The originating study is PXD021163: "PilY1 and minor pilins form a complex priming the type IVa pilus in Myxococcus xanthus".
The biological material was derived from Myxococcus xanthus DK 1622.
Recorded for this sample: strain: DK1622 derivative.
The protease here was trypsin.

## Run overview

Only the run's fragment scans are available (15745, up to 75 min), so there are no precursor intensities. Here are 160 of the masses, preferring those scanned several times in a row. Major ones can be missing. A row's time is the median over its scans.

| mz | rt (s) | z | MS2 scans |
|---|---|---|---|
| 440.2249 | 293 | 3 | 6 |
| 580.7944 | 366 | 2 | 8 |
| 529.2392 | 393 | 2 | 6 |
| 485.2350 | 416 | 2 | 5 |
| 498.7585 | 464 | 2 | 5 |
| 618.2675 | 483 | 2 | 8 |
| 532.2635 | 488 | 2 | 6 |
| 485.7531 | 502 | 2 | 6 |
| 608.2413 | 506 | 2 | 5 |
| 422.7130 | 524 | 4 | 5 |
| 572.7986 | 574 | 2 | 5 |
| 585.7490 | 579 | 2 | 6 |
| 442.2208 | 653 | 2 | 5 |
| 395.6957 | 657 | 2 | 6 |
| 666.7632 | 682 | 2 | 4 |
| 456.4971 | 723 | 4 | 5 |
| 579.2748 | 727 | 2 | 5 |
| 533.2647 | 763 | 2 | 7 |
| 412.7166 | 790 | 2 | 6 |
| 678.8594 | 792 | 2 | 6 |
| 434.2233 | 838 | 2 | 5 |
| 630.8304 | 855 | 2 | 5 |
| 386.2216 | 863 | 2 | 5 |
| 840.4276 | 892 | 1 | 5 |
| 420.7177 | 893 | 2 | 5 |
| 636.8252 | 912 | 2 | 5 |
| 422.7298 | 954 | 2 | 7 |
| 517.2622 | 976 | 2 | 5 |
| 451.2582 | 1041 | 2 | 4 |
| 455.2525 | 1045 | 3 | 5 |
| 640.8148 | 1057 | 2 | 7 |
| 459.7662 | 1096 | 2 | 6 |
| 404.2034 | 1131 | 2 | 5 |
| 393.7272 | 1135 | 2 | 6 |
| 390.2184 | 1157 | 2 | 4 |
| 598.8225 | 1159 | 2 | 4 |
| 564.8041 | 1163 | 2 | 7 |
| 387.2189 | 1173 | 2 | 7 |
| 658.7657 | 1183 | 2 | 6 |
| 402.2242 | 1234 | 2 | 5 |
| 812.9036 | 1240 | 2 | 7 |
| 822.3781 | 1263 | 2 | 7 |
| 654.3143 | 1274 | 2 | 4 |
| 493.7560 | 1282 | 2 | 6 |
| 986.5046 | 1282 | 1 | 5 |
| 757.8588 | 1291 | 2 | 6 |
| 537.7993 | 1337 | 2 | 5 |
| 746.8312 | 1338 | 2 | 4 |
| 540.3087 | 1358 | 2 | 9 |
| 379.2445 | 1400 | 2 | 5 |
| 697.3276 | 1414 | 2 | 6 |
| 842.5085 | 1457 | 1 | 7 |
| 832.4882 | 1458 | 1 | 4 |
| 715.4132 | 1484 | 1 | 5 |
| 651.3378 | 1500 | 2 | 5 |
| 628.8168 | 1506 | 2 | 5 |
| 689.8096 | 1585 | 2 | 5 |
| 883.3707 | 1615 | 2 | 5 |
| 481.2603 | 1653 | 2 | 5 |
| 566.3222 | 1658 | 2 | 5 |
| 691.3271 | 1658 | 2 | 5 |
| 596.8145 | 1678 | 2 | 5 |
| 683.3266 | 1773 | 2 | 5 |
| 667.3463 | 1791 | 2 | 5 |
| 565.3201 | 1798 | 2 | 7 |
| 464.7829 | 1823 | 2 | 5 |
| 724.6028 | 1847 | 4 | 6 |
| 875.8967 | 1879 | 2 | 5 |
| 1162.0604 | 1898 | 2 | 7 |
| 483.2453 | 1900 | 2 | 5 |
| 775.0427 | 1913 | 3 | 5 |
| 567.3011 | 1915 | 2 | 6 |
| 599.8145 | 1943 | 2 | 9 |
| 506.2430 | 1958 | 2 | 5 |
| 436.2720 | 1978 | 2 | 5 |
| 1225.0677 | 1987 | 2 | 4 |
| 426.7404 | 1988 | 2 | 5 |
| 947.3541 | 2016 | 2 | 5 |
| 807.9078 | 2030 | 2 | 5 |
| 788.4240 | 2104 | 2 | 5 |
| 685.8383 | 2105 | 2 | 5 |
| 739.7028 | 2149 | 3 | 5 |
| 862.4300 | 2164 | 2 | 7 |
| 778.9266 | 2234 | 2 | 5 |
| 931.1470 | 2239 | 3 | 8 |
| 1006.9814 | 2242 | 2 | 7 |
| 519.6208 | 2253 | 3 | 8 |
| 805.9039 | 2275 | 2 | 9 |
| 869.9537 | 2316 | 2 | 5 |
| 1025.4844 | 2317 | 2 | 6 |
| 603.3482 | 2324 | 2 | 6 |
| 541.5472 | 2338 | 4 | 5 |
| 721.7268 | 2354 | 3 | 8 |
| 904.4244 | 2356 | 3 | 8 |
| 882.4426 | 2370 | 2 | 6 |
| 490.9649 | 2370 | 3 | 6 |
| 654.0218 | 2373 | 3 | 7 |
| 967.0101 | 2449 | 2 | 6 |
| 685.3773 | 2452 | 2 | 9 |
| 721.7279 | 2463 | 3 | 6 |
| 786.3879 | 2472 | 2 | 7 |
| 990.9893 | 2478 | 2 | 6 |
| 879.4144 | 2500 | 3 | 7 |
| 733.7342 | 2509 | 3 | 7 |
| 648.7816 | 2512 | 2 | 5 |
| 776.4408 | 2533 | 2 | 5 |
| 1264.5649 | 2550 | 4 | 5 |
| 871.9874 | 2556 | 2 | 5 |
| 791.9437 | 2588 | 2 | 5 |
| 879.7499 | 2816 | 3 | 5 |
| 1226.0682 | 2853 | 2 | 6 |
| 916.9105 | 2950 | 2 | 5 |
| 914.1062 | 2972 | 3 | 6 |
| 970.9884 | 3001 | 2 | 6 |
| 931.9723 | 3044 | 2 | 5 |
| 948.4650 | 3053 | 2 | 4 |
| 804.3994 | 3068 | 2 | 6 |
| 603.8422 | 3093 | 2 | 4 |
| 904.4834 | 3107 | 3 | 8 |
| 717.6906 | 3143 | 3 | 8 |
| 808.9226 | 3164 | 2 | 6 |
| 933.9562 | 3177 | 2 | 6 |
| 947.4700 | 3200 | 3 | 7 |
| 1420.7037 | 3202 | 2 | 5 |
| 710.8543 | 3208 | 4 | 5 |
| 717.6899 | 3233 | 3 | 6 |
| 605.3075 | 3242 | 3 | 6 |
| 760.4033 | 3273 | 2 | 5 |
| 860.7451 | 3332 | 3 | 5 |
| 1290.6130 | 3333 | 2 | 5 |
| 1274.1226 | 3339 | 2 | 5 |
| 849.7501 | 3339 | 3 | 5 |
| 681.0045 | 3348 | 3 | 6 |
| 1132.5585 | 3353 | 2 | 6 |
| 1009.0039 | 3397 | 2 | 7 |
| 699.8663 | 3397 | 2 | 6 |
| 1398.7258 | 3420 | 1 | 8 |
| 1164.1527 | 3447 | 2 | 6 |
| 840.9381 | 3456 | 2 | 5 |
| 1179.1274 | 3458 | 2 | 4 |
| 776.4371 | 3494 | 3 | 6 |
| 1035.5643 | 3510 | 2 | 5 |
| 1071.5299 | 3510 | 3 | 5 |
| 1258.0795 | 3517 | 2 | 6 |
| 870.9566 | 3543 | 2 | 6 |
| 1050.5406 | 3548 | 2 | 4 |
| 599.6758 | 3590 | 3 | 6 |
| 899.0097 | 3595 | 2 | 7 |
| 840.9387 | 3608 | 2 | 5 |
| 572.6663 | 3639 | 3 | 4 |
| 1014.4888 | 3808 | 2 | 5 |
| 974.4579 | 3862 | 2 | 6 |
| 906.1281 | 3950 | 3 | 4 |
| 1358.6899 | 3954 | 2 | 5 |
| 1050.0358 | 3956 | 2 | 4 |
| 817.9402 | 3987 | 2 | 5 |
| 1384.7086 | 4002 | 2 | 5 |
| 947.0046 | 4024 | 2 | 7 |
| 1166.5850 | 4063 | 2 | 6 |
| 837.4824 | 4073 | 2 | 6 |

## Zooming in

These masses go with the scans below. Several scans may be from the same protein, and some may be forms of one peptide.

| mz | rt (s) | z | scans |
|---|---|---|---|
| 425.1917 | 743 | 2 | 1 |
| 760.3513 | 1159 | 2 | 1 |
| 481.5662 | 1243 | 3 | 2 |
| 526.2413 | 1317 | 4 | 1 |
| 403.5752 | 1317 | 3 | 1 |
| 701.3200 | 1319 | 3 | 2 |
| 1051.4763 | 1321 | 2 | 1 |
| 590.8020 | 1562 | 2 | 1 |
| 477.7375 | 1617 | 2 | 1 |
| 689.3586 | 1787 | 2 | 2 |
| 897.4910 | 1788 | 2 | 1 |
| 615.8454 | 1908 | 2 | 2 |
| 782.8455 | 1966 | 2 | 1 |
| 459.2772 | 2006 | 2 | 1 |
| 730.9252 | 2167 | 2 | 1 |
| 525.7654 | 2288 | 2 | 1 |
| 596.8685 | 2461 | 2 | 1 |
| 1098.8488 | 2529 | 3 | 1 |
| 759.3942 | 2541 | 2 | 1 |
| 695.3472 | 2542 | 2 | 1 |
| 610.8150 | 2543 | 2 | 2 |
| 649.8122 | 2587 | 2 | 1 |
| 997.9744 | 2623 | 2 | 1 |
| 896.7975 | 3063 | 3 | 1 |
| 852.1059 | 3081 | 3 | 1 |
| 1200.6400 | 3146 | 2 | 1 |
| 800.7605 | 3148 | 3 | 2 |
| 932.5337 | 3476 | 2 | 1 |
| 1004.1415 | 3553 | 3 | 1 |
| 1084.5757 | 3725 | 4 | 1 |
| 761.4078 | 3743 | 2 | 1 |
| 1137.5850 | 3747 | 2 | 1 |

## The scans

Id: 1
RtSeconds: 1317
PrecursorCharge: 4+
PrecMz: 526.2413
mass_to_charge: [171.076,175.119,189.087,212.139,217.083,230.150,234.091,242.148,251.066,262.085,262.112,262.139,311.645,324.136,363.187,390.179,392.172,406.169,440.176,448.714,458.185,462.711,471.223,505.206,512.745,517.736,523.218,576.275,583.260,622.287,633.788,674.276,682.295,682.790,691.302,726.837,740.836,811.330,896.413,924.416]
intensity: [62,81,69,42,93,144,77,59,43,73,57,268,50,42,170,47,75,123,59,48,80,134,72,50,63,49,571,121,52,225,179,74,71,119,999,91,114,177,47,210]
Suggested sequence: SEADRDHLQVDDVVC[Carbamidomethyl]TKD (prob. 99%)
Protein: Invertase recombinase-like protein (MXAN_6270, Q1CYX4)
Fragment matches:
y2 +KD: 262.14
y3 +T: 363.19
y4 +C[Carbamidomethyl]: 523.22
y4^2+: 262.11
y5 +V: 622.29
y5^2+: 311.65
b2 +SE: 217.08
b6: 674.28
b7 +H: 811.33
b7^2+: 406.17
b8 +L: 924.42
b8^2+: 462.71
b10^2+ +QV: 576.28
b11^2+ +D: 633.79
b12^2+ +D: 691.30
b13^2+ +V: 740.84
y4-H2O: 505.21
b9-H2O^2+: 517.74
b12-H2O^2+: 682.30
b12-NH3^2+: 682.79
a2: 189.09
TK-H2O internal: 212.14
TK internal: 230.15
C[Carbamidomethyl]T-CO internal: 234.09
LQ internal: 242.15
C[Carbamidomethyl]T internal: 262.09
C[Carbamidomethyl]TK internal: 390.18
QVDD internal: 458.19

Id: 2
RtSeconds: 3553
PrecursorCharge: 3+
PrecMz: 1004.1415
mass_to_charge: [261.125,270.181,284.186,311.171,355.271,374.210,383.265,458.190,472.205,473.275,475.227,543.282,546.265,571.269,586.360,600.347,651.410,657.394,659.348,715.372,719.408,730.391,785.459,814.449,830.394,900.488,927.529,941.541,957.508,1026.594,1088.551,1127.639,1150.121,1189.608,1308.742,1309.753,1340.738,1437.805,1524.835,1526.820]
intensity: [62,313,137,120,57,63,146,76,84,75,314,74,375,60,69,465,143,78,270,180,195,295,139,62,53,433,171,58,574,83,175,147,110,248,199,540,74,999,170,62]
Suggested sequence: VPYLLAGADPDNTDDTYTMGGLALAGQDR (prob. 90%)
Protein: Uncharacterized protein (MXAN_4181, Q1D4R7)
Fragment matches:
y4: 475.23
y5 +A: 546.27
y6 +L: 659.35
y7 +A: 730.39
y10 +GGL: 957.51
y11 +M: 1088.55
y12 +T: 1189.61
b4: 473.28
b5 +L: 586.36
b6 +A: 657.39
b8 +GA: 785.46
b9 +D: 900.49
PYL internal: 374.21
Probably mixed in: GVDGELPGGVTVLVDPLQSR, charge 2, m/z 1004.54; its peaks: b5 458.19, b6 571.27, y5 600.35, y6 715.37, y8 927.53, y9 1026.59, y10 1127.64, y14 1437.81

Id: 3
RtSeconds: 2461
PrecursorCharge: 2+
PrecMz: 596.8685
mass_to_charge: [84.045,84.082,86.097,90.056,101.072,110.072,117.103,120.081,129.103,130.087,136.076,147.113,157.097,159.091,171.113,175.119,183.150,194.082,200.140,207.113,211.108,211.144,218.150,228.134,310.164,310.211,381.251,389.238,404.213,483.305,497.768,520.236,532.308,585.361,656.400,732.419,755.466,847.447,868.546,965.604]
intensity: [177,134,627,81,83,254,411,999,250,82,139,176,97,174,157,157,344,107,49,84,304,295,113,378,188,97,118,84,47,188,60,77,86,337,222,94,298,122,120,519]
Suggested sequence: VQPLVAPVLEK (prob. 99%)
Protein: Conserved domain protein (MXAN_1193, Q1DD21)
Fragment matches:
y1 +K: 147.11
y3 +LE: 389.24
y5 +PV: 585.36
y6 +A: 656.40
y7 +V: 755.47
y8 +L: 868.55
y9 +P: 965.60
y9^2+: 483.31
b2 +VQ: 228.13
y1-H2O: 129.10
y1-NH3: 130.09
b2-NH3: 211.11
a2: 200.14
VA internal: 171.11
PL-CO internal: 183.15
PL internal: 211.14
PLV internal: 310.21
PLVA internal: 381.25
immonium E-H2O: 84.05
immonium K-NH3: 84.08
immonium L/I: 86.10
immonium Q: 101.07

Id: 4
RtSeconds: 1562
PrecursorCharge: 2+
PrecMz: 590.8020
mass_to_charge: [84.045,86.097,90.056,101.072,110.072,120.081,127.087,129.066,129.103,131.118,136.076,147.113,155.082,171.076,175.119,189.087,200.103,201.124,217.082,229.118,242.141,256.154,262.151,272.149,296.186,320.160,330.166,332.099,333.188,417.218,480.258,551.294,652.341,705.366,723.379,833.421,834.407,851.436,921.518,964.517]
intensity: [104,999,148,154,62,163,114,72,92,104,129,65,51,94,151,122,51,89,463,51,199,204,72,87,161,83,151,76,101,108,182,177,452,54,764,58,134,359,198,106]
Suggested sequence: TDLQATAFASR (prob. 99%)
Protein: Uncharacterized protein (MXAN_4181, Q1D4R7)
Fragment matches:
y1 +R: 175.12
y2 +S: 262.15
y3 +A: 333.19
y4 +F: 480.26
y5 +A: 551.29
y6 +T: 652.34
y7 +A: 723.38
y8 +Q: 851.44
y9 +L: 964.52
b2 +TD: 217.08
b3 +L: 330.17
y7-H2O: 705.37
y8-H2O: 833.42
y8-NH3: 834.41
y8-H2O^2+: 417.22
a2: 189.09
QA internal: 200.10
DL-CO internal: 201.12
DL internal: 229.12
TAF internal: 320.16
immonium Q-NH3: 84.05
immonium L/I: 86.10
immonium Q: 101.07
immonium F: 120.08

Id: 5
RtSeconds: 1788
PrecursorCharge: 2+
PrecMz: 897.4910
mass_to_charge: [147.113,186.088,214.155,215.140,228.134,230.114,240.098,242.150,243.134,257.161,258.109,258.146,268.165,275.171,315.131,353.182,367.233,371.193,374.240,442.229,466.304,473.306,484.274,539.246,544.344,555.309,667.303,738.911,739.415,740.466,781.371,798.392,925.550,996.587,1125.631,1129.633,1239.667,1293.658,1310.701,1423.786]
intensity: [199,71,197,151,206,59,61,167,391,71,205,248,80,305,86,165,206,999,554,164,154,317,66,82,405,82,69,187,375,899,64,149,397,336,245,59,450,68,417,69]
Suggested sequence: IEQLANEAGQPVAVVQK (prob. 99%)
Protein: Trigger factor (tig, Q1DAT1)
Fragment matches:
y1 +K: 147.11
y2 +Q: 275.17
y3 +V: 374.24
y4 +V: 473.31
y5 +A: 544.34
y7 +PV: 740.47
y9 +GQ: 925.55
y10 +A: 996.59
y11 +E: 1125.63
y12 +N: 1239.67
y13 +A: 1310.70
y14 +L: 1423.79
b2 +IE: 243.13
b3 +Q: 371.19
b4 +L: 484.27
b5 +A: 555.31
b7 +NE: 798.39
y2-H2O: 257.16
y2-NH3: 258.15
b3-H2O: 353.18
b7-NH3: 781.37
a2: 215.14
AN internal: 186.09
QL-CO internal: 214.16
VQ internal: 228.13
EQ-CO internal: 230.11
EQ-H2O internal: 240.10
QL internal: 242.15
EQ internal: 258.11
PVA internal: 268.17
ANE internal: 315.13
PVAV internal: 367.23
EQLA internal: 442.23
PVAVV internal: 466.30

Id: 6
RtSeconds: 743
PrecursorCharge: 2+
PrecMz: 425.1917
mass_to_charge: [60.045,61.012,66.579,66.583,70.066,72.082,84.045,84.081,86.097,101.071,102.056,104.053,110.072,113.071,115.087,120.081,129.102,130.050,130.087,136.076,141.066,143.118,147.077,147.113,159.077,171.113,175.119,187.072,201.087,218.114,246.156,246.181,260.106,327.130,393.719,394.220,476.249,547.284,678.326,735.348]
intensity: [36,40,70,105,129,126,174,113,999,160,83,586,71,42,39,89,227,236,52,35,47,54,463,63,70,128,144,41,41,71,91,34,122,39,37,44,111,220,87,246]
Suggested sequence: ADMQVSAQ (prob. 90%)
Protein: Lipoprotein (MXAN_4632, Q1D3H5)
Fragment matches:
y1 +Q: 147.08
y2 +A: 218.11
b2 +AD: 187.07
y1-NH3: 130.05
y2-NH3: 201.09
a2: 159.08
immonium S: 60.05
immonium V: 72.08
immonium Q-NH3: 84.05
immonium Q: 101.07
immonium M: 104.05
Probably mixed in: LGMATEAR, charge 2, m/z 424.72; its peaks: b2 171.11, y1 175.12, y2 246.16, y4 476.25, y5 547.28, y6 678.33, y7 735.35

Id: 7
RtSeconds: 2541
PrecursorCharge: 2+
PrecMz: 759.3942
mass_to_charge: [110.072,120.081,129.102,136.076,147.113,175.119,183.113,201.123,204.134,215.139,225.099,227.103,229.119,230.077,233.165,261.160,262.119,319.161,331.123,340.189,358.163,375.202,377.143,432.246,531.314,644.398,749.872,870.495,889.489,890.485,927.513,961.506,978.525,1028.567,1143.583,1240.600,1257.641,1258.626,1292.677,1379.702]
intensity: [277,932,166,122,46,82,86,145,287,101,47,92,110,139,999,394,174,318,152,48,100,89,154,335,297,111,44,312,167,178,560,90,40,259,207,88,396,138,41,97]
Suggested sequence: IFNDTGPEIVIDGK (prob. 99%)
Protein: Lipoprotein (MXAN_2793, Q1D8L3)
Fragment matches:
y1 +K: 147.11
y2 +G: 204.13
y3 +D: 319.16
y4 +I: 432.25
y5 +V: 531.31
y6 +I: 644.40
y8 +PE: 870.50
y9 +G: 927.51
y10 +T: 1028.57
y11 +D: 1143.58
y12 +N: 1257.64
b2 +IF: 261.16
b3 +N: 375.20
y1-H2O: 129.10
y12-NH3: 1240.60
a2: 233.17
ID-CO internal: 201.12
PE internal: 227.10
ID internal: 229.12
ND internal: 230.08
FN internal: 262.12
NDT internal: 331.12
PEI internal: 340.19
FND internal: 377.14
immonium F: 120.08

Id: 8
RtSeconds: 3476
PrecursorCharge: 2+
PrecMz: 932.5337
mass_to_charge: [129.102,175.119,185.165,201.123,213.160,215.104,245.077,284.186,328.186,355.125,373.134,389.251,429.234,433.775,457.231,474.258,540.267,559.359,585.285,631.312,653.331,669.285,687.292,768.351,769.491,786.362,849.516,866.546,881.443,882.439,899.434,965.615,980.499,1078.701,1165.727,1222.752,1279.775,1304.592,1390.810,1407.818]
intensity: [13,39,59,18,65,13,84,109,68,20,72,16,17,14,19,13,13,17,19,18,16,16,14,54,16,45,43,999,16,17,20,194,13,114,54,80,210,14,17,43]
Suggested sequence: LVDEQGGSLVPPLAVTLR (prob. 99%)
Protein: Uncharacterized protein (MXAN_4181, Q1D4R7)
Fragment matches:
y1 +R: 175.12
y3 +TL: 389.25
y5 +AV: 559.36
y7 +PL: 769.49
y8 +P: 866.55
y9 +V: 965.62
y10 +L: 1078.70
y11 +S: 1165.73
y12 +G: 1222.75
y13 +G: 1279.78
y14 +Q: 1407.82
b2 +LV: 213.16
b3 +D: 328.19
b4 +E: 457.23
b5 +Q: 585.29
b8 +GGS: 786.36
b9 +L: 899.43
y8-NH3: 849.52
y14-NH3: 1390.81
b8-H2O: 768.35
b9-H2O: 881.44
b10-H2O: 980.50
a2: 185.17
a4: 429.23
SL internal: 201.12
VD internal: 215.10
DE internal: 245.08
DEQ-H2O internal: 355.13
DEQ internal: 373.13
b9-H2O M+1: 882.44

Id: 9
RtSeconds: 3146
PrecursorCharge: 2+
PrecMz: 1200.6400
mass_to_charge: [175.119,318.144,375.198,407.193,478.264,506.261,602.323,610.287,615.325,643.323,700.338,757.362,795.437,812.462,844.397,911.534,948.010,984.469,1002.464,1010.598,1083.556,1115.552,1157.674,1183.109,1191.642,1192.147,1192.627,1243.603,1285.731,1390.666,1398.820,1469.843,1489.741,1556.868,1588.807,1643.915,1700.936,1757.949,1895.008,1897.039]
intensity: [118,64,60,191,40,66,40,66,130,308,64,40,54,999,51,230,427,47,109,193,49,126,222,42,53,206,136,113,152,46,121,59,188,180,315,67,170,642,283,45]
Suggested sequence: YTAAVHGGSSALQFVVPIQVAER (prob. 99%)
Protein: Invertase recombinase-like protein (MXAN_6270, Q1CYX4)
Fragment matches:
y1 +R: 175.12
y3 +AE: 375.20
y5 +QV: 602.32
y7 +PI: 812.46
y8 +V: 911.53
y9 +V: 1010.60
y10 +F: 1157.67
y11 +Q: 1285.73
y12 +L: 1398.82
y13 +A: 1469.84
y14 +S: 1556.87
y15 +S: 1643.92
y16 +G: 1700.94
y17 +G: 1757.95
y18 +H: 1895.01
y18^2+: 948.01
b4: 407.19
b5 +V: 506.26
b6 +H: 643.32
b7 +G: 700.34
b8 +G: 757.36
b9 +S: 844.40
b11 +SA: 1002.46
b12 +L: 1115.55
b13 +Q: 1243.60
b14 +F: 1390.67
b15 +V: 1489.74
b16 +V: 1588.81
y7-NH3: 795.44
b3-H2O: 318.14
b11-H2O: 984.47
a5: 478.26
a6: 615.33
precursor-H2O^2+: 1191.64

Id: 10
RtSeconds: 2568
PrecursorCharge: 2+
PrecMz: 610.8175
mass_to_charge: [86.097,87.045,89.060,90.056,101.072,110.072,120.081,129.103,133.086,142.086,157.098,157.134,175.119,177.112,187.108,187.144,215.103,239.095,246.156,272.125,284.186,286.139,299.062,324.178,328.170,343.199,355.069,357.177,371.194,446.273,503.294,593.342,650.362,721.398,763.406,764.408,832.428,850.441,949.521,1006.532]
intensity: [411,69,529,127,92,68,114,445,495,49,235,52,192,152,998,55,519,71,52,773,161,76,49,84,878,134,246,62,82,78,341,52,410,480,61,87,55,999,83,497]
Suggested sequence: DVGVEAFGSLAR (prob. 99%)
Protein: Uncharacterized protein (MXAN_4181, Q1D4R7)
Fragment matches:
y1 +R: 175.12
y2 +A: 246.16
y4 +SL: 446.27
y5 +G: 503.29
y6 +F: 650.36
y7 +A: 721.40
y8 +E: 850.44
y10 +GV: 1006.53
b2 +DV: 215.10
b3 +G: 272.13
b4 +V: 371.19
y8-H2O: 832.43
a2: 187.11
a4: 343.20
VG-CO internal: 129.10
VG internal: 157.10
GVE internal: 286.14
GVEA internal: 357.18
immonium L/I: 86.10
immonium F: 120.08

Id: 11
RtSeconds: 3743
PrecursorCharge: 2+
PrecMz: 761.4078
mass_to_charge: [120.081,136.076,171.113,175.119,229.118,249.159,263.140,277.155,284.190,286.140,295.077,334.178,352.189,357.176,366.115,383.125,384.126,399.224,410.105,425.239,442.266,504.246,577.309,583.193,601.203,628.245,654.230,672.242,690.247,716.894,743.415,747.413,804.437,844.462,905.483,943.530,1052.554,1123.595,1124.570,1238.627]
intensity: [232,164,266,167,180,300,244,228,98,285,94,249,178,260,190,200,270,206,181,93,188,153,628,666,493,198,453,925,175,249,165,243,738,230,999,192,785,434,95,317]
Suggested sequence: LGLDAFTGGLPFTGR (prob. 99%)
Protein: Uncharacterized protein (MXAN_4181, Q1D4R7)
Fragment matches:
y1 +R: 175.12
y5: 577.31
y7 +GL: 747.41
y8 +G: 804.44
y9 +T: 905.48
y10 +F: 1052.55
y11 +A: 1123.60
y12 +D: 1238.63
b2 +LG: 171.11
b4 +LD: 399.22
LD internal: 229.12
GLD internal: 286.14
GLDA internal: 357.18
immonium F: 120.08

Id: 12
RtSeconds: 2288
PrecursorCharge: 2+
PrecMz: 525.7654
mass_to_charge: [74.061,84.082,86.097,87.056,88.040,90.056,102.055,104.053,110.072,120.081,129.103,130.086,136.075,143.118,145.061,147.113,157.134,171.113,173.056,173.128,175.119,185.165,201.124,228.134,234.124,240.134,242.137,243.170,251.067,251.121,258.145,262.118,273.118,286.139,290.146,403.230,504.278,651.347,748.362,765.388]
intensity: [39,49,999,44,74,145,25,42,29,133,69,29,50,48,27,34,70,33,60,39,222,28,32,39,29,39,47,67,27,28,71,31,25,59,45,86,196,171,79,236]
Suggested sequence: DGLNFTIDR (prob. 99%)
Protein: Uncharacterized protein (MXAN_4181, Q1D4R7)
Fragment matches:
y1 +R: 175.12
y2 +D: 290.15
y3 +I: 403.23
y4 +T: 504.28
y5 +F: 651.35
y6 +N: 765.39
b2 +DG: 173.06
b3 +L: 286.14
y2-NH3: 273.12
y6-NH3: 748.36
a1: 88.04
a2: 145.06
a3: 258.15
GL-CO internal: 143.12
GL internal: 171.11
LN internal: 228.13
NF-CO internal: 234.12
NF internal: 262.12
immonium T: 74.06
immonium L/I: 86.10
immonium N: 87.06
immonium F: 120.08

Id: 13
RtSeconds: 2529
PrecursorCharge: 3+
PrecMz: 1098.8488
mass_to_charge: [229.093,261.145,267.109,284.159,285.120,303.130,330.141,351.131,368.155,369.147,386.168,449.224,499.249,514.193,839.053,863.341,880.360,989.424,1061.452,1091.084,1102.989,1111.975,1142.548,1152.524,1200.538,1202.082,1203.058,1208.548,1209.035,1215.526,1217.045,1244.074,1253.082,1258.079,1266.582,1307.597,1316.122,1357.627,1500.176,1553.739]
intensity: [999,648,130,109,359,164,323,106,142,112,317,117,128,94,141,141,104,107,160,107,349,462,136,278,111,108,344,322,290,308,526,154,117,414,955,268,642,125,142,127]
Suggested sequence: NNTGGSWYPTHPQISNHDDTPIVVTNSTIE (prob. 90%)
Protein: Lipoprotein (MXAN_2793, Q1D8L3)
Fragment matches:
y2 +IE: 261.15
y4 +ST: 449.22
b2 +NN: 229.09
b3 +T: 330.14
b8: 880.36
b11 +PTH: 1215.53
b19^2+: 1061.45
b20^2+ +T: 1111.98
b22^2+ +PI: 1217.05
b23^2+ +V: 1266.58
b24^2+ +V: 1316.12
b4-H2O: 369.15
b6-NH3: 514.19
b8-NH3: 863.34
b23-NH3^2+: 1258.08
b24-NH3^2+: 1307.60
b25-H2O^2+: 1357.63
TNS-H2O internal: 285.12
TNS internal: 303.13

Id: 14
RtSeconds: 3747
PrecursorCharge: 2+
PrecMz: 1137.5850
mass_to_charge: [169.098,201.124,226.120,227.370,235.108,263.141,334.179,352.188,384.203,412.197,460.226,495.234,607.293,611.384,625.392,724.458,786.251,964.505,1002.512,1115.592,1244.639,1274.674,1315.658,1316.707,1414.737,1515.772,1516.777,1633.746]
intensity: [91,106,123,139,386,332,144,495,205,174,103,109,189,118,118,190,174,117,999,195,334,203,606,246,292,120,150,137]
Suggested sequence: YALPAGWTVAELPQAVEETTK (prob. 90%)
Protein: Conserved domain protein (MXAN_1193, Q1DD21)
Fragment matches:
y5: 607.29
y9: 1002.51
y10 +L: 1115.59
y11 +E: 1244.64
y12 +A: 1315.66
y13 +V: 1414.74
y14 +T: 1515.77
b2 +YA: 235.11
PA internal: 169.10
TV internal: 201.12
PQ internal: 226.12
PAGW internal: 412.20
y14 M+1: 1516.78

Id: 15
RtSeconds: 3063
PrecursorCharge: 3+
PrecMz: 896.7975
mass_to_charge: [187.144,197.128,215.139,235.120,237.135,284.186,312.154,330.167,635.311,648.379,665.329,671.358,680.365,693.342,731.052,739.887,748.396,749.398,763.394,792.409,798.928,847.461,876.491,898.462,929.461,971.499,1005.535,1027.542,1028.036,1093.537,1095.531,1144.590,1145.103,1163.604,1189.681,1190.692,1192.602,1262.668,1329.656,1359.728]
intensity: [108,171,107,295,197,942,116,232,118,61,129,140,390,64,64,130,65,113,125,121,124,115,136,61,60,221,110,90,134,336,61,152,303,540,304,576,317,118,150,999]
Suggested sequence: ITDAPHLVMDVHPVGTEEVVFLNR (prob. 99%)
Protein: Uncharacterized protein (MXAN_4181, Q1D4R7)
Fragment matches:
y5: 648.38
y7 +EV: 876.49
y8 +E: 1005.54
y10 +GT: 1163.60
y11 +V: 1262.67
y12 +P: 1359.73
y12^2+: 680.37
y18^2+: 1027.54
y20^2+ +PH: 1144.59
b2 +IT: 215.14
b3 +D: 330.17
b6 +APH: 635.31
b7 +L: 748.40
b8 +V: 847.46
b10 +MD: 1093.54
b11 +V: 1192.60
b12 +H: 1329.66
b12^2+: 665.33
b14^2+ +PV: 763.39
y12-H2O^2+: 671.36
y13-H2O^2+: 739.89
b2-H2O: 197.13
b3-H2O: 312.15
a2: 187.14
PH internal: 235.12
VH internal: 237.14
y18^2+ M+1: 1028.04

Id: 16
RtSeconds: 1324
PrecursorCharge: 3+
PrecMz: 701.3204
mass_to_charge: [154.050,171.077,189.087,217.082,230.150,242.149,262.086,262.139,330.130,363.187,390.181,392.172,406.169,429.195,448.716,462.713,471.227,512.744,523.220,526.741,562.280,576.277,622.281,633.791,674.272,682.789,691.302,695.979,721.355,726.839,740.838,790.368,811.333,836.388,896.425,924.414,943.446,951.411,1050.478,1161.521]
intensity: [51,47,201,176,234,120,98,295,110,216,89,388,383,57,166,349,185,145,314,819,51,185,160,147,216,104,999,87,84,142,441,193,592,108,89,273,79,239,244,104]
The same neutral mass as scan 1, at another charge and at about the same time. The peaks in common include scan 1's b10^2+, b11^2+, b12^2+, b13^2+, y2, y3, y4 and y5.
Suggested sequence: SEADRDHLQVDDVVC[Carbamidomethyl]TKD (prob. 99%)
Protein: Invertase recombinase-like protein (MXAN_6270, Q1CYX4)
Fragment matches:
y2 +KD: 262.14
y3 +T: 363.19
y4 +C[Carbamidomethyl]: 523.22
y5 +V: 622.28
y6 +V: 721.36
y7 +D: 836.39
y8 +D: 951.41
y9 +V: 1050.48
y16^2+: 943.45
b2 +SE: 217.08
b6: 674.27
b7 +H: 811.33
b7^2+: 406.17
b8 +L: 924.41
b8^2+: 462.71
b9^2+ +Q: 526.74
b10^2+ +V: 576.28
b11^2+ +D: 633.79
b12^2+ +D: 691.30
b13^2+ +V: 740.84
b14^2+ +V: 790.37
b12-NH3^2+: 682.79
a2: 189.09
a8: 896.43
TK internal: 230.15
LQ internal: 242.15
C[Carbamidomethyl]T internal: 262.09
VDD internal: 330.13
C[Carbamidomethyl]TK internal: 390.18
VDDV internal: 429.20

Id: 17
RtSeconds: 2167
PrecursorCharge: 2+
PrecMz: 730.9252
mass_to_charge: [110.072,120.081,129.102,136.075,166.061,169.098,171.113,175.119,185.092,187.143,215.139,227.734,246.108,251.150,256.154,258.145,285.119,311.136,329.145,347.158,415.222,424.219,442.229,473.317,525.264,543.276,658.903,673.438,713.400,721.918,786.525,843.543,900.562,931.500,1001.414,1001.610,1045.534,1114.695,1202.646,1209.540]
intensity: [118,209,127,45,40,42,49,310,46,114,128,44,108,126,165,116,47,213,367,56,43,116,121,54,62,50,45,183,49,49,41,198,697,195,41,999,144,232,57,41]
Suggested sequence: SGTTLTGGLSLGLKR (prob. 99%)
Protein: Undecaprenyl-diphosphatase (uppP, Q1CY86)
Fragment matches:
y1 +R: 175.12
y4 +GLK: 473.32
y6 +SL: 673.44
y7 +L: 786.53
y8 +G: 843.54
y9 +G: 900.56
y10 +T: 1001.61
y11 +L: 1114.70
y13^2+ +TT: 658.90
b3 +SGT: 246.11
b4 +T: 347.16
b12: 1045.53
b4-H2O: 329.15
b5-H2O: 442.23
b6-H2O: 543.28
precursor-H2O^2+: 721.92
GL internal: 171.11
TL-CO internal: 187.14
TL internal: 215.14
GLS internal: 258.15

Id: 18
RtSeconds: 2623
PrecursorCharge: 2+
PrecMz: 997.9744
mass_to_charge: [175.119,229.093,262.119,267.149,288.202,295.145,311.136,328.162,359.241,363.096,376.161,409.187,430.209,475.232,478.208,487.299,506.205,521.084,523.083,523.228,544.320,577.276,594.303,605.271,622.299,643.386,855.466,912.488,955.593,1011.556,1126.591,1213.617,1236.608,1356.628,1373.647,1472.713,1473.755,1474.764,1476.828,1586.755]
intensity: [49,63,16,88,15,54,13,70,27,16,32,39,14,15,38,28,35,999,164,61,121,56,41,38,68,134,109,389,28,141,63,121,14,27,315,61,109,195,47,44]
Suggested sequence: FFNNVC[Carbamidomethyl]SDVGPDVGGAALR (prob. 99%)
Protein: Lipoprotein (MXAN_2793, Q1D8L3)
Fragment matches:
y1 +R: 175.12
y2 +L: 288.20
y3 +A: 359.24
y5 +GA: 487.30
y6 +G: 544.32
y7 +V: 643.39
y9 +PD: 855.47
y10 +G: 912.49
y11 +V: 1011.56
y12 +D: 1126.59
y13 +S: 1213.62
y14 +C[Carbamidomethyl]: 1373.65
y15 +V: 1472.71
y16 +N: 1586.76
b2 +FF: 295.15
b3 +N: 409.19
b4 +N: 523.23
b5 +V: 622.30
y14-NH3: 1356.63
b4-NH3: 506.21
b5-NH3: 605.27
a2: 267.15
a5: 594.30
NN internal: 229.09
FN internal: 262.12
NNV internal: 328.16
C[Carbamidomethyl]SD internal: 363.10
FNN internal: 376.16
FNNV internal: 475.23

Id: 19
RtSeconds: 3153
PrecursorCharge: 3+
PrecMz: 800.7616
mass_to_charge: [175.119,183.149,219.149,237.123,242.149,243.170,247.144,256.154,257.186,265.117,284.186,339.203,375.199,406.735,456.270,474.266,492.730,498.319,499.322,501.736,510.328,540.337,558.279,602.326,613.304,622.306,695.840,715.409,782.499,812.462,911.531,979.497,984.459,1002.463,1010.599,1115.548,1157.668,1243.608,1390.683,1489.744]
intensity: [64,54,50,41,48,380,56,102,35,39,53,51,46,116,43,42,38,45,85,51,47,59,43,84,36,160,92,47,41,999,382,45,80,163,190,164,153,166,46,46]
The same neutral mass as scan 9, at another charge and at about the same time. The peaks in common include that scan's b15, y1, y3, y5, y7, y8, y9 and y10.
Suggested sequence: YTAAVHGGSSALQFVVPIQVAER (prob. 99%)
Protein: Invertase recombinase-like protein (MXAN_6270, Q1CYX4)
Fragment matches:
y1 +R: 175.12
y3 +AE: 375.20
y4 +V: 474.27
y5 +Q: 602.33
y6 +I: 715.41
y7 +P: 812.46
y7^2+: 406.74
y8 +V: 911.53
y8^2+: 456.27
y9 +V: 1010.60
y10 +F: 1157.67
b2 +YT: 265.12
b11: 1002.46
b11^2+: 501.74
b12 +L: 1115.55
b12^2+: 558.28
b13 +Q: 1243.61
b13^2+: 622.31
b14 +F: 1390.68
b14^2+: 695.84
b15 +V: 1489.74
b11-H2O: 984.46
b11-H2O^2+: 492.73
b13-H2O^2+: 613.30
a2: 237.12
FV-CO internal: 219.15
LQ internal: 242.15
FV internal: 247.14
PIQ internal: 339.20

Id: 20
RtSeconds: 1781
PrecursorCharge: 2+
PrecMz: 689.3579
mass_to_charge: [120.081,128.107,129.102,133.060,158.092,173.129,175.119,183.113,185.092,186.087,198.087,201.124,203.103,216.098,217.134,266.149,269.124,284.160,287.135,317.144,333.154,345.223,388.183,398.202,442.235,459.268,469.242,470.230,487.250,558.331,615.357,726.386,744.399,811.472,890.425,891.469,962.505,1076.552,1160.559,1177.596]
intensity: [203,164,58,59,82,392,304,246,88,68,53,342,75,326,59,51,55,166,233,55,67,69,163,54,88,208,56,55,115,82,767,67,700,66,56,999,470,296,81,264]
Suggested sequence: VTTNAFEGVNAVR (prob. 99%)
Protein: Invertase recombinase-like protein (MXAN_6270, Q1CYX4)
Fragment matches:
y1 +R: 175.12
y3 +AV: 345.22
y4 +N: 459.27
y5 +V: 558.33
y6 +G: 615.36
y7 +E: 744.40
y8 +F: 891.47
y9 +A: 962.51
y10 +N: 1076.55
y11 +T: 1177.60
b2 +VT: 201.12
b5 +TNA: 487.25
y1-NH3: 158.09
y7-H2O: 726.39
y11-NH3: 1160.56
b2-H2O: 183.11
b3-H2O: 284.16
b4-H2O: 398.20
b5-H2O: 469.24
a2: 173.13
TT-H2O internal: 185.09
NA internal: 186.09
TN-H2O internal: 198.09
TT internal: 203.10
TN internal: 216.10
TNA-H2O internal: 269.12
TNA internal: 287.14
TTN internal: 317.14
NAF internal: 333.15
TTNA internal: 388.18
immonium F: 120.08

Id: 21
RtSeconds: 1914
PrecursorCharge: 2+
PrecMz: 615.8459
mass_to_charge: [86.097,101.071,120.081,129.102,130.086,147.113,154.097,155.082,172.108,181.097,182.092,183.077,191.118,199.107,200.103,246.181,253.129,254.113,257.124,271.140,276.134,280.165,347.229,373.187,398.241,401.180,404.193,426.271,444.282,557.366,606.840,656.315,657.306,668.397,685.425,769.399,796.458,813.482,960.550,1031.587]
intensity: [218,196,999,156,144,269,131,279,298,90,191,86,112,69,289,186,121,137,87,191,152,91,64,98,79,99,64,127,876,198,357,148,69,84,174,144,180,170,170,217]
Suggested sequence: QAAFQQLPTVK (prob. 99%)
Protein: Lipoprotein (MXAN_4632, Q1D3H5)
Fragment matches:
y1 +K: 147.11
y2 +V: 246.18
y3 +T: 347.23
y4 +P: 444.28
y5 +L: 557.37
y6 +Q: 685.43
y7 +Q: 813.48
y8 +F: 960.55
y9 +A: 1031.59
b2 +QA: 200.10
b3 +A: 271.14
y1-H2O: 129.10
y1-NH3: 130.09
y4-H2O: 426.27
y6-NH3: 668.40
y7-NH3: 796.46
y7-H2O^2+: 398.24
b2-H2O: 182.09
b2-NH3: 183.08
b3-H2O: 253.13
b3-NH3: 254.11
b4-NH3: 401.18
b6-H2O: 656.32
b7-H2O: 769.40
a1: 101.07
a2: 172.11
precursor-H2O^2+: 606.84
PT-H2O internal: 181.10
PT internal: 199.11
QQ internal: 257.12
FQ internal: 276.13
FQQ internal: 404.19
immonium L/I: 86.10
immonium F: 120.08

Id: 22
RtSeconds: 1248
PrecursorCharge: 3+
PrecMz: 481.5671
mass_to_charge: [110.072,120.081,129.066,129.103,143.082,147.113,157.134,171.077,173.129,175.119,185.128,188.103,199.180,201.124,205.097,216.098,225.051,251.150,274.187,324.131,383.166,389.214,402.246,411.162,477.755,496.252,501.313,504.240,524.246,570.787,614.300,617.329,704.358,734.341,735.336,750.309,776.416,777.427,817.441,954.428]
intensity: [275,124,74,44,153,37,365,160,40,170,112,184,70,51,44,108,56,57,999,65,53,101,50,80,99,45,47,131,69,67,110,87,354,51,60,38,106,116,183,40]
Suggested sequence: NTSGEHLSIDDVR (prob. 99%)
Protein: Invertase recombinase-like protein (MXAN_6270, Q1CYX4)
Fragment matches:
y1 +R: 175.12
y2 +V: 274.19
y3 +D: 389.21
y4 +D: 504.24
y5 +I: 617.33
y6 +S: 704.36
y7 +L: 817.44
y8^2+ +H: 477.76
y10^2+ +GE: 570.79
y11^2+ +S: 614.30
b2 +NT: 216.10
a2: 188.10
LS-CO internal: 173.13
LS internal: 201.12
HL internal: 251.15
GEH internal: 324.13
SGEH internal: 411.16
immonium H: 110.07

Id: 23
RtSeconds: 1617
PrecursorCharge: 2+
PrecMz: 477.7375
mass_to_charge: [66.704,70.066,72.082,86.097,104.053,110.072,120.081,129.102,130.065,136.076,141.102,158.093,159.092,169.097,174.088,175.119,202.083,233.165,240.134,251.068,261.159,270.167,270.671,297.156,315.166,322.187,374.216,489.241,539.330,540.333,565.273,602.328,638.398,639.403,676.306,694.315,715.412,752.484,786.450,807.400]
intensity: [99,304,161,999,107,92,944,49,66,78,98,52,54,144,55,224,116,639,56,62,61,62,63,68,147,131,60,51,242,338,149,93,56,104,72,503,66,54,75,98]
Suggested sequence: FIENEFR (prob. 98%)
Protein: Undecaprenyl-diphosphatase (uppP, Q1CY86)
Fragment matches:
y1 +R: 175.12
y2 +F: 322.19
y4 +NE: 565.27
y5 +E: 694.32
y6 +I: 807.40
b2 +FI: 261.16
y1-NH3: 158.09
y5-H2O: 676.31
a2: 233.17
immonium L/I: 86.10
immonium F: 120.08

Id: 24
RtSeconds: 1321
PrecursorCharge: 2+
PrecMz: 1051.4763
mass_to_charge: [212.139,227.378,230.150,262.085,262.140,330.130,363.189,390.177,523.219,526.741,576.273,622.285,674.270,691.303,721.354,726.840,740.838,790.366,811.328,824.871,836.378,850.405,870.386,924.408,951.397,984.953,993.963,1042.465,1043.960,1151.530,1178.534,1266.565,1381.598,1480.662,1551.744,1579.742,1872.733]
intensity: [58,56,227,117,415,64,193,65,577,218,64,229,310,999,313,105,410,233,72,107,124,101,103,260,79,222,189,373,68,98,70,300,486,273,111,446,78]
The same neutral mass as scan 16, at another charge and at about the same time. Recurring here: that scan's b14^2+, y2, y3, y4, y5, y6, y7 and y8.
Suggested sequence: SEADRDHLQVDDVVC[Carbamidomethyl]TKD (prob. 99%)
Protein: Invertase recombinase-like protein (MXAN_6270, Q1CYX4)
Fragment matches:
y2 +KD: 262.14
y3 +T: 363.19
y4 +C[Carbamidomethyl]: 523.22
y5 +V: 622.29
y6 +V: 721.35
y7 +D: 836.38
y8 +D: 951.40
y10 +QV: 1178.53
y14^2+: 850.41
b6: 674.27
b7 +H: 811.33
b8 +L: 924.41
b9^2+ +Q: 526.74
b10 +V: 1151.53
b10^2+: 576.27
b11 +D: 1266.57
b12 +D: 1381.60
b12^2+: 691.30
b13 +V: 1480.66
b13^2+: 740.84
b14 +V: 1579.74
b14^2+: 790.37
b15^2+ +C[Carbamidomethyl]: 870.39
b17^2+ +TK: 984.95
a14: 1551.74
precursor-H2O^2+: 1042.47
TK-H2O internal: 212.14
TK internal: 230.15
C[Carbamidomethyl]T internal: 262.09
VDD internal: 330.13
C[Carbamidomethyl]TK internal: 390.18

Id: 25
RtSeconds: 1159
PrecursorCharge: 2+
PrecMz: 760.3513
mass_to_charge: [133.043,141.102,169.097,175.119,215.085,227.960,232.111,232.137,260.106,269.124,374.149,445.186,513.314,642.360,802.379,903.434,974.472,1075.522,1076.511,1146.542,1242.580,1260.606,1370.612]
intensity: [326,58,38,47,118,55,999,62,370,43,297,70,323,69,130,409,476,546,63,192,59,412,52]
Suggested sequence: C[Carbamidomethyl]VNATATC[Carbamidomethyl]EPLAGR (prob. 99%)
Protein: Invertase recombinase-like protein (MXAN_6270, Q1CYX4)
Fragment matches:
y1 +R: 175.12
y2 +G: 232.14
y5 +PLA: 513.31
y6 +E: 642.36
y7 +C[Carbamidomethyl]: 802.38
y8 +T: 903.43
y9 +A: 974.47
y10 +T: 1075.52
y12 +NA: 1260.61
b2 +C[Carbamidomethyl]V: 260.11
b3 +N: 374.15
b4 +A: 445.19
y12-H2O: 1242.58
a1: 133.04
a2: 232.11

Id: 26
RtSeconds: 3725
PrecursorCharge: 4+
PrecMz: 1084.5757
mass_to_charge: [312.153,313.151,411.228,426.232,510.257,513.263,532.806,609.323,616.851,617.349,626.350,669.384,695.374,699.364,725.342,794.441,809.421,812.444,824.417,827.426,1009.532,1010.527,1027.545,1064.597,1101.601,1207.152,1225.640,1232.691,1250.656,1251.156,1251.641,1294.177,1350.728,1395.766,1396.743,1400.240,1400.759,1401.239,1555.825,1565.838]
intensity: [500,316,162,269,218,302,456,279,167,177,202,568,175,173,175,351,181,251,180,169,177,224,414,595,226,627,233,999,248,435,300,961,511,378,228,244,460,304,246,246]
Suggested sequence: LSPSQLSVSGAPTPDVVISSPDLGATHGVAVYPAPANLPLFHR (prob. 90%)
Fragment matches:
y5: 669.38
y9: 1064.60
y9^2+: 532.81
y11 +PA: 1232.69
y11^2+: 616.85
y12 +Y: 1395.77
y14 +AV: 1565.84
y23^2+: 1207.15
y24^2+ +S: 1250.66
y25^2+ +S: 1294.18
y26^2+ +I: 1350.73
y27^2+ +V: 1400.24
y30^2+ +PDV: 1555.83
b5: 513.26
b6 +L: 626.35
b8 +SV: 812.44
b11 +SGA: 1027.55
b13 +PT: 1225.64
b6-NH3: 609.32
b7-H2O: 695.37
b8-H2O: 794.44
b11-H2O: 1009.53
b11-NH3: 1010.53
PDV internal: 312.15
PSQ internal: 313.15
PSQL internal: 426.23
PTPDV internal: 510.26
y11^2+ M+1: 617.35
y24^2+ M+1: 1251.16

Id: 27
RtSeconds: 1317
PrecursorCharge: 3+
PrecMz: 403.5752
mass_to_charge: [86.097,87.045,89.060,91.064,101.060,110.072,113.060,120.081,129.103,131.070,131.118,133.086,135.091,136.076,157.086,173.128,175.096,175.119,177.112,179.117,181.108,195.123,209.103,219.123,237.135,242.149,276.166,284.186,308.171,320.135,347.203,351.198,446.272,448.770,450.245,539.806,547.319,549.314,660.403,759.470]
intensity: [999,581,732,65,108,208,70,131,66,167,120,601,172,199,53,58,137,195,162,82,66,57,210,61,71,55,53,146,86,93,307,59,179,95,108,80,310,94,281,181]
Suggested sequence: LQAHVLTVATR (prob. 99%)
Protein: Uncharacterized protein (MXAN_4181, Q1D4R7)
Fragment matches:
y1 +R: 175.12
y2 +T: 276.17
y3 +A: 347.20
y4 +V: 446.27
y5 +T: 547.32
y6 +L: 660.40
y7 +V: 759.47
y8^2+ +H: 448.77
b2 +LQ: 242.15
b4 +AH: 450.25
b5 +V: 549.31
y10-NH3^2+: 539.81
AH-CO internal: 181.11
AH internal: 209.10
HV internal: 237.14
AHV internal: 308.17
immonium L/I: 86.10
immonium H: 110.07

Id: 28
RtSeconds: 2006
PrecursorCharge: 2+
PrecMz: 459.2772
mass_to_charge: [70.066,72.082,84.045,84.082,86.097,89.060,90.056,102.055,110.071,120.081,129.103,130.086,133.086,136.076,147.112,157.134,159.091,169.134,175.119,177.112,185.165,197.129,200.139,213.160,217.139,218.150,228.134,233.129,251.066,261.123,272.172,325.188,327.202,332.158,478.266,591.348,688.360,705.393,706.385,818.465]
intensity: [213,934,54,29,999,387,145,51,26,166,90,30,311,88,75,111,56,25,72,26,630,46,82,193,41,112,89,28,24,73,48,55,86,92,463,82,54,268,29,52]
Suggested sequence: VLNLPYAK (prob. 99%)
Protein: Uncharacterized protein (MXAN_5162, Q1D208)
Fragment matches:
y1 +K: 147.11
y2 +A: 218.15
y4 +PY: 478.27
y5 +L: 591.35
y6 +N: 705.39
b2 +VL: 213.16
b3 +N: 327.20
y1-H2O: 129.10
y1-NH3: 130.09
y2-H2O: 200.14
y6-NH3: 688.36
a2: 185.17
LN internal: 228.13
PY-CO internal: 233.13
PY internal: 261.12
NLP internal: 325.19
PYA internal: 332.16
immonium P: 70.07
immonium V: 72.08
immonium K-NH3: 84.08
immonium L/I: 86.10
immonium Y: 136.08

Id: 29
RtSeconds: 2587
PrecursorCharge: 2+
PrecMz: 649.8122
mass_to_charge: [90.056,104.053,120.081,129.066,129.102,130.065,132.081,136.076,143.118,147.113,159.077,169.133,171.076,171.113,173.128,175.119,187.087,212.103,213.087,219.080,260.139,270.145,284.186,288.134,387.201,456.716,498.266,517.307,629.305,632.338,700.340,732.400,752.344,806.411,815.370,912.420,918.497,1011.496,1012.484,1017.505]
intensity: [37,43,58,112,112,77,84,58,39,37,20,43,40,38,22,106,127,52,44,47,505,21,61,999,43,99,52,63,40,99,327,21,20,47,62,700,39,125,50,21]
Suggested sequence: TWVPDAGYFSR (prob. 99%)
Protein: Uncharacterized protein (MXAN_4181, Q1D4R7)
Fragment matches:
y1 +R: 175.12
y5: 629.31
y6 +A: 700.34
y7 +D: 815.37
y8 +P: 912.42
y8^2+: 456.72
y9 +V: 1011.50
b2 +TW: 288.13
b3 +V: 387.20
a2: 260.14
AG internal: 129.07
PD internal: 213.09
immonium F: 120.08
immonium Y: 136.08

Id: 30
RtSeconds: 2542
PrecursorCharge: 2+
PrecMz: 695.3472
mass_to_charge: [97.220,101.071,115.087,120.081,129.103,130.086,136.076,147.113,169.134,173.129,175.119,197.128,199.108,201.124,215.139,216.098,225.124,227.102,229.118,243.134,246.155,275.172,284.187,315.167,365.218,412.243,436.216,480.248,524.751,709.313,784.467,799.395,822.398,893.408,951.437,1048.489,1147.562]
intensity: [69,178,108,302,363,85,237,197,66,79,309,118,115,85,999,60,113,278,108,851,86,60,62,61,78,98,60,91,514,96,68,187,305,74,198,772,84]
Suggested sequence: EIVPELNDDFAK (prob. 99%)
Protein: Trigger factor (tig, Q1DAT1)
Fragment matches:
y1 +K: 147.11
y3 +FA: 365.22
y4 +D: 480.25
y6 +ND: 709.31
y7 +L: 822.40
y8 +E: 951.44
y9 +P: 1048.49
y9^2+: 524.75
y10 +V: 1147.56
b2 +EI: 243.13
y1-H2O: 129.10
y1-NH3: 130.09
y2-NH3: 201.12
b2-H2O: 225.12
a2: 215.14
VP-CO internal: 169.13
VP internal: 197.13
PE-CO internal: 199.11
PE internal: 227.10
immonium F: 120.08

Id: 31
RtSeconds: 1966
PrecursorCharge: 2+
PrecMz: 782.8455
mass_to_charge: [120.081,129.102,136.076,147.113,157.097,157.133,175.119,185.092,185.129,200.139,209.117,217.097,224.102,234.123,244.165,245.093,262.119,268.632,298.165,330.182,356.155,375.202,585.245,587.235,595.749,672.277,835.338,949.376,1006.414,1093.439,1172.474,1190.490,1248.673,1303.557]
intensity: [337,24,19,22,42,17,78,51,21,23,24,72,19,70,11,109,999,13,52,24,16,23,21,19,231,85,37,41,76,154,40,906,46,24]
Suggested sequence: FNIPSGNYSC[Carbamidomethyl]SYR (prob. 99%)
Protein: Invertase recombinase-like protein (MXAN_6270, Q1CYX4)
Fragment matches:
y1 +R: 175.12
y4 +C[Carbamidomethyl]SY: 585.25
y5 +S: 672.28
y6 +Y: 835.34
y7 +N: 949.38
y8 +G: 1006.41
y9 +S: 1093.44
y10 +P: 1190.49
y10^2+: 595.75
y11 +I: 1303.56
b2 +FN: 262.12
b3 +I: 375.20
y10-H2O: 1172.47
y10-NH3^2+: 587.24
b2-NH3: 245.09
a2: 234.12
PS-CO internal: 157.10
PS internal: 185.09
PSGN internal: 356.16
immonium F: 120.08
immonium Y: 136.08

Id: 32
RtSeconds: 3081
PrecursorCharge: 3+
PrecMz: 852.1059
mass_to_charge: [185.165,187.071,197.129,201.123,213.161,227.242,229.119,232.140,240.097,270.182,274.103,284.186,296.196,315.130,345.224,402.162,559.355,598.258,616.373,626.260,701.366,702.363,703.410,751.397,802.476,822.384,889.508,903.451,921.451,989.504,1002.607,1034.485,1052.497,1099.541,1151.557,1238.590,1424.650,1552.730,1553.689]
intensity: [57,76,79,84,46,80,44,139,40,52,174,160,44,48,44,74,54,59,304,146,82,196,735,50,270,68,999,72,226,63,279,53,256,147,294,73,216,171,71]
Suggested sequence: EVEMHPVVMVSGEQISVSGTIIGR (prob. 99%)
Protein: Adventurous gliding motility protein AglS (aglS, Q1CX96)
Fragment matches:
y2 +GR: 232.14
y3 +I: 345.22
y5 +TI: 559.36
y6 +G: 616.37
y7 +S: 703.41
y8 +V: 802.48
y9 +S: 889.51
y10 +I: 1002.61
b2 +EV: 229.12
b5 +EMH: 626.26
b7 +PV: 822.38
b8 +V: 921.45
b9 +M: 1052.50
b10 +V: 1151.56
b11 +S: 1238.59
b13 +GE: 1424.65
b14 +Q: 1552.73
b8-H2O: 903.45
b9-H2O: 1034.49
a2: 201.12
GE internal: 187.07
PV internal: 197.13
SGE internal: 274.10
PVV internal: 296.20
GEQ internal: 315.13
SGEQ internal: 402.16

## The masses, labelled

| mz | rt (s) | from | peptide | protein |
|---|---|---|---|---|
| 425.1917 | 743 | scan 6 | ADMQVSAQ | Lipoprotein (Q1D3H5) |
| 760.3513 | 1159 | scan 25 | C[Carbamidomethyl]VNATATC[Carbamidomethyl]EPLAGR | Invertase recombinase-like protein (Q1CYX4) |
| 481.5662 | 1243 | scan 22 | NTSGEHLSIDDVR | Invertase recombinase-like protein (Q1CYX4) |
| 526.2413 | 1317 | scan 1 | SEADRDHLQVDDVVC[Carbamidomethyl]TKD | Invertase recombinase-like protein (Q1CYX4) |
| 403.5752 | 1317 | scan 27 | LQAHVLTVATR | Uncharacterized protein (Q1D4R7) |
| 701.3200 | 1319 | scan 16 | SEADRDHLQVDDVVC[Carbamidomethyl]TKD | Invertase recombinase-like protein (Q1CYX4) |
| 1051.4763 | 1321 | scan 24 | SEADRDHLQVDDVVC[Carbamidomethyl]TKD | Invertase recombinase-like protein (Q1CYX4) |
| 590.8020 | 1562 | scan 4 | TDLQATAFASR | Uncharacterized protein (Q1D4R7) |
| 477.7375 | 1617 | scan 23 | FIENEFR | uppP |
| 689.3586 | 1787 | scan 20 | VTTNAFEGVNAVR | Invertase recombinase-like protein (Q1CYX4) |
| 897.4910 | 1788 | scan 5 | IEQLANEAGQPVAVVQK | tig |
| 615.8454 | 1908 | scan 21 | QAAFQQLPTVK | Lipoprotein (Q1D3H5) |
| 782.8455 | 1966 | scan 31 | FNIPSGNYSC[Carbamidomethyl]SYR | Invertase recombinase-like protein (Q1CYX4) |
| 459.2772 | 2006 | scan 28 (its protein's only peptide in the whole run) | VLNLPYAK | Uncharacterized protein (Q1D208) (rests on one peptide) |
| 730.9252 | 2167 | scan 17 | SGTTLTGGLSLGLKR | uppP |
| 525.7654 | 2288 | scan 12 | DGLNFTIDR | Uncharacterized protein (Q1D4R7) |
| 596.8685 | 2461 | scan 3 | VQPLVAPVLEK | Conserved domain protein (Q1DD21) |
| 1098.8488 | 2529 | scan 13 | NNTGGSWYPTHPQISNHDDTPIVVTNSTIE | Lipoprotein (Q1D8L3) |
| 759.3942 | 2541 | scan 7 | IFNDTGPEIVIDGK | Lipoprotein (Q1D8L3) |
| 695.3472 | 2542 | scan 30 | EIVPELNDDFAK | tig |
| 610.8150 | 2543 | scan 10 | DVGVEAFGSLAR | Uncharacterized protein (Q1D4R7) |
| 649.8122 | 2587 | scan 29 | TWVPDAGYFSR | Uncharacterized protein (Q1D4R7) |
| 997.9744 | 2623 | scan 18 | FFNNVC[Carbamidomethyl]SDVGPDVGGAALR | Lipoprotein (Q1D8L3) |
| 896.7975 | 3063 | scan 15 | ITDAPHLVMDVHPVGTEEVVFLNR | Uncharacterized protein (Q1D4R7) |
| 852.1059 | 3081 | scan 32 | EVEMHPVVMVSGEQISVSGTIIGR | aglS |
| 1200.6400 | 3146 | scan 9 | YTAAVHGGSSALQFVVPIQVAER | Invertase recombinase-like protein (Q1CYX4) |
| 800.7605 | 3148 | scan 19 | YTAAVHGGSSALQFVVPIQVAER | Invertase recombinase-like protein (Q1CYX4) |
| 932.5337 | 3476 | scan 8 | LVDEQGGSLVPPLAVTLR | Uncharacterized protein (Q1D4R7) |
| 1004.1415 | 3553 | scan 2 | VPYLLAGADPDNTDDTYTMGGLALAGQDR | Uncharacterized protein (Q1D4R7) |
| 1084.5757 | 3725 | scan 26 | LSPSQLSVSGAPTPDVVISSPDLGATHGVAVYPAPANLPLFHR | - |
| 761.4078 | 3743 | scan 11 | LGLDAFTGGLPFTGR | Uncharacterized protein (Q1D4R7) |
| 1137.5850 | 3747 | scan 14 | YALPAGWTVAELPQAVEETTK | Conserved domain protein (Q1DD21) |

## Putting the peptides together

- Scans 1, 9, 16, 19, 20, 22, 24, 25 and 31: 6 peptides of Invertase recombinase-like protein (MXAN_6270, Q1CYX4). These scans cover residues 253-265, 348-360, 379-392, 549-571, 577-589 and 643-660 of its 660 residues.
- Scans 2, 4, 8, 10, 11, 12, 15, 27 and 29: 9 peptides of Uncharacterized protein (MXAN_4181, Q1D4R7). These scans cover residues 266-283, 318-328, 541-551, 556-588, 797-825, 873-883, 962-976 and 1077-1088 of its 1138 residues.
- Scans 3 and 14: 2 peptides of Conserved domain protein (MXAN_1193, Q1DD21). These scans cover residues 394-404 and 1134-1154 of its 1219 residues.
- Scans 5 and 30: 2 peptides of Trigger factor (tig, Q1DAT1). These scans cover residues 245-256 and 378-394 of its 425 residues.
- Scans 6 and 21: 2 peptides of Lipoprotein (MXAN_4632, Q1D3H5). These scans cover residues 81-91 and 203-210 of its 210 residues.
- Scans 7, 13 and 18: 3 peptides of Lipoprotein (MXAN_2793, Q1D8L3). These scans cover residues 122-135, 211-229 and 350-379 of its 379 residues.
- Scans 17 and 23: 2 peptides of Undecaprenyl-diphosphatase (uppP, Q1CY86). These scans cover residues 108-114 and 169-183 of its 297 residues.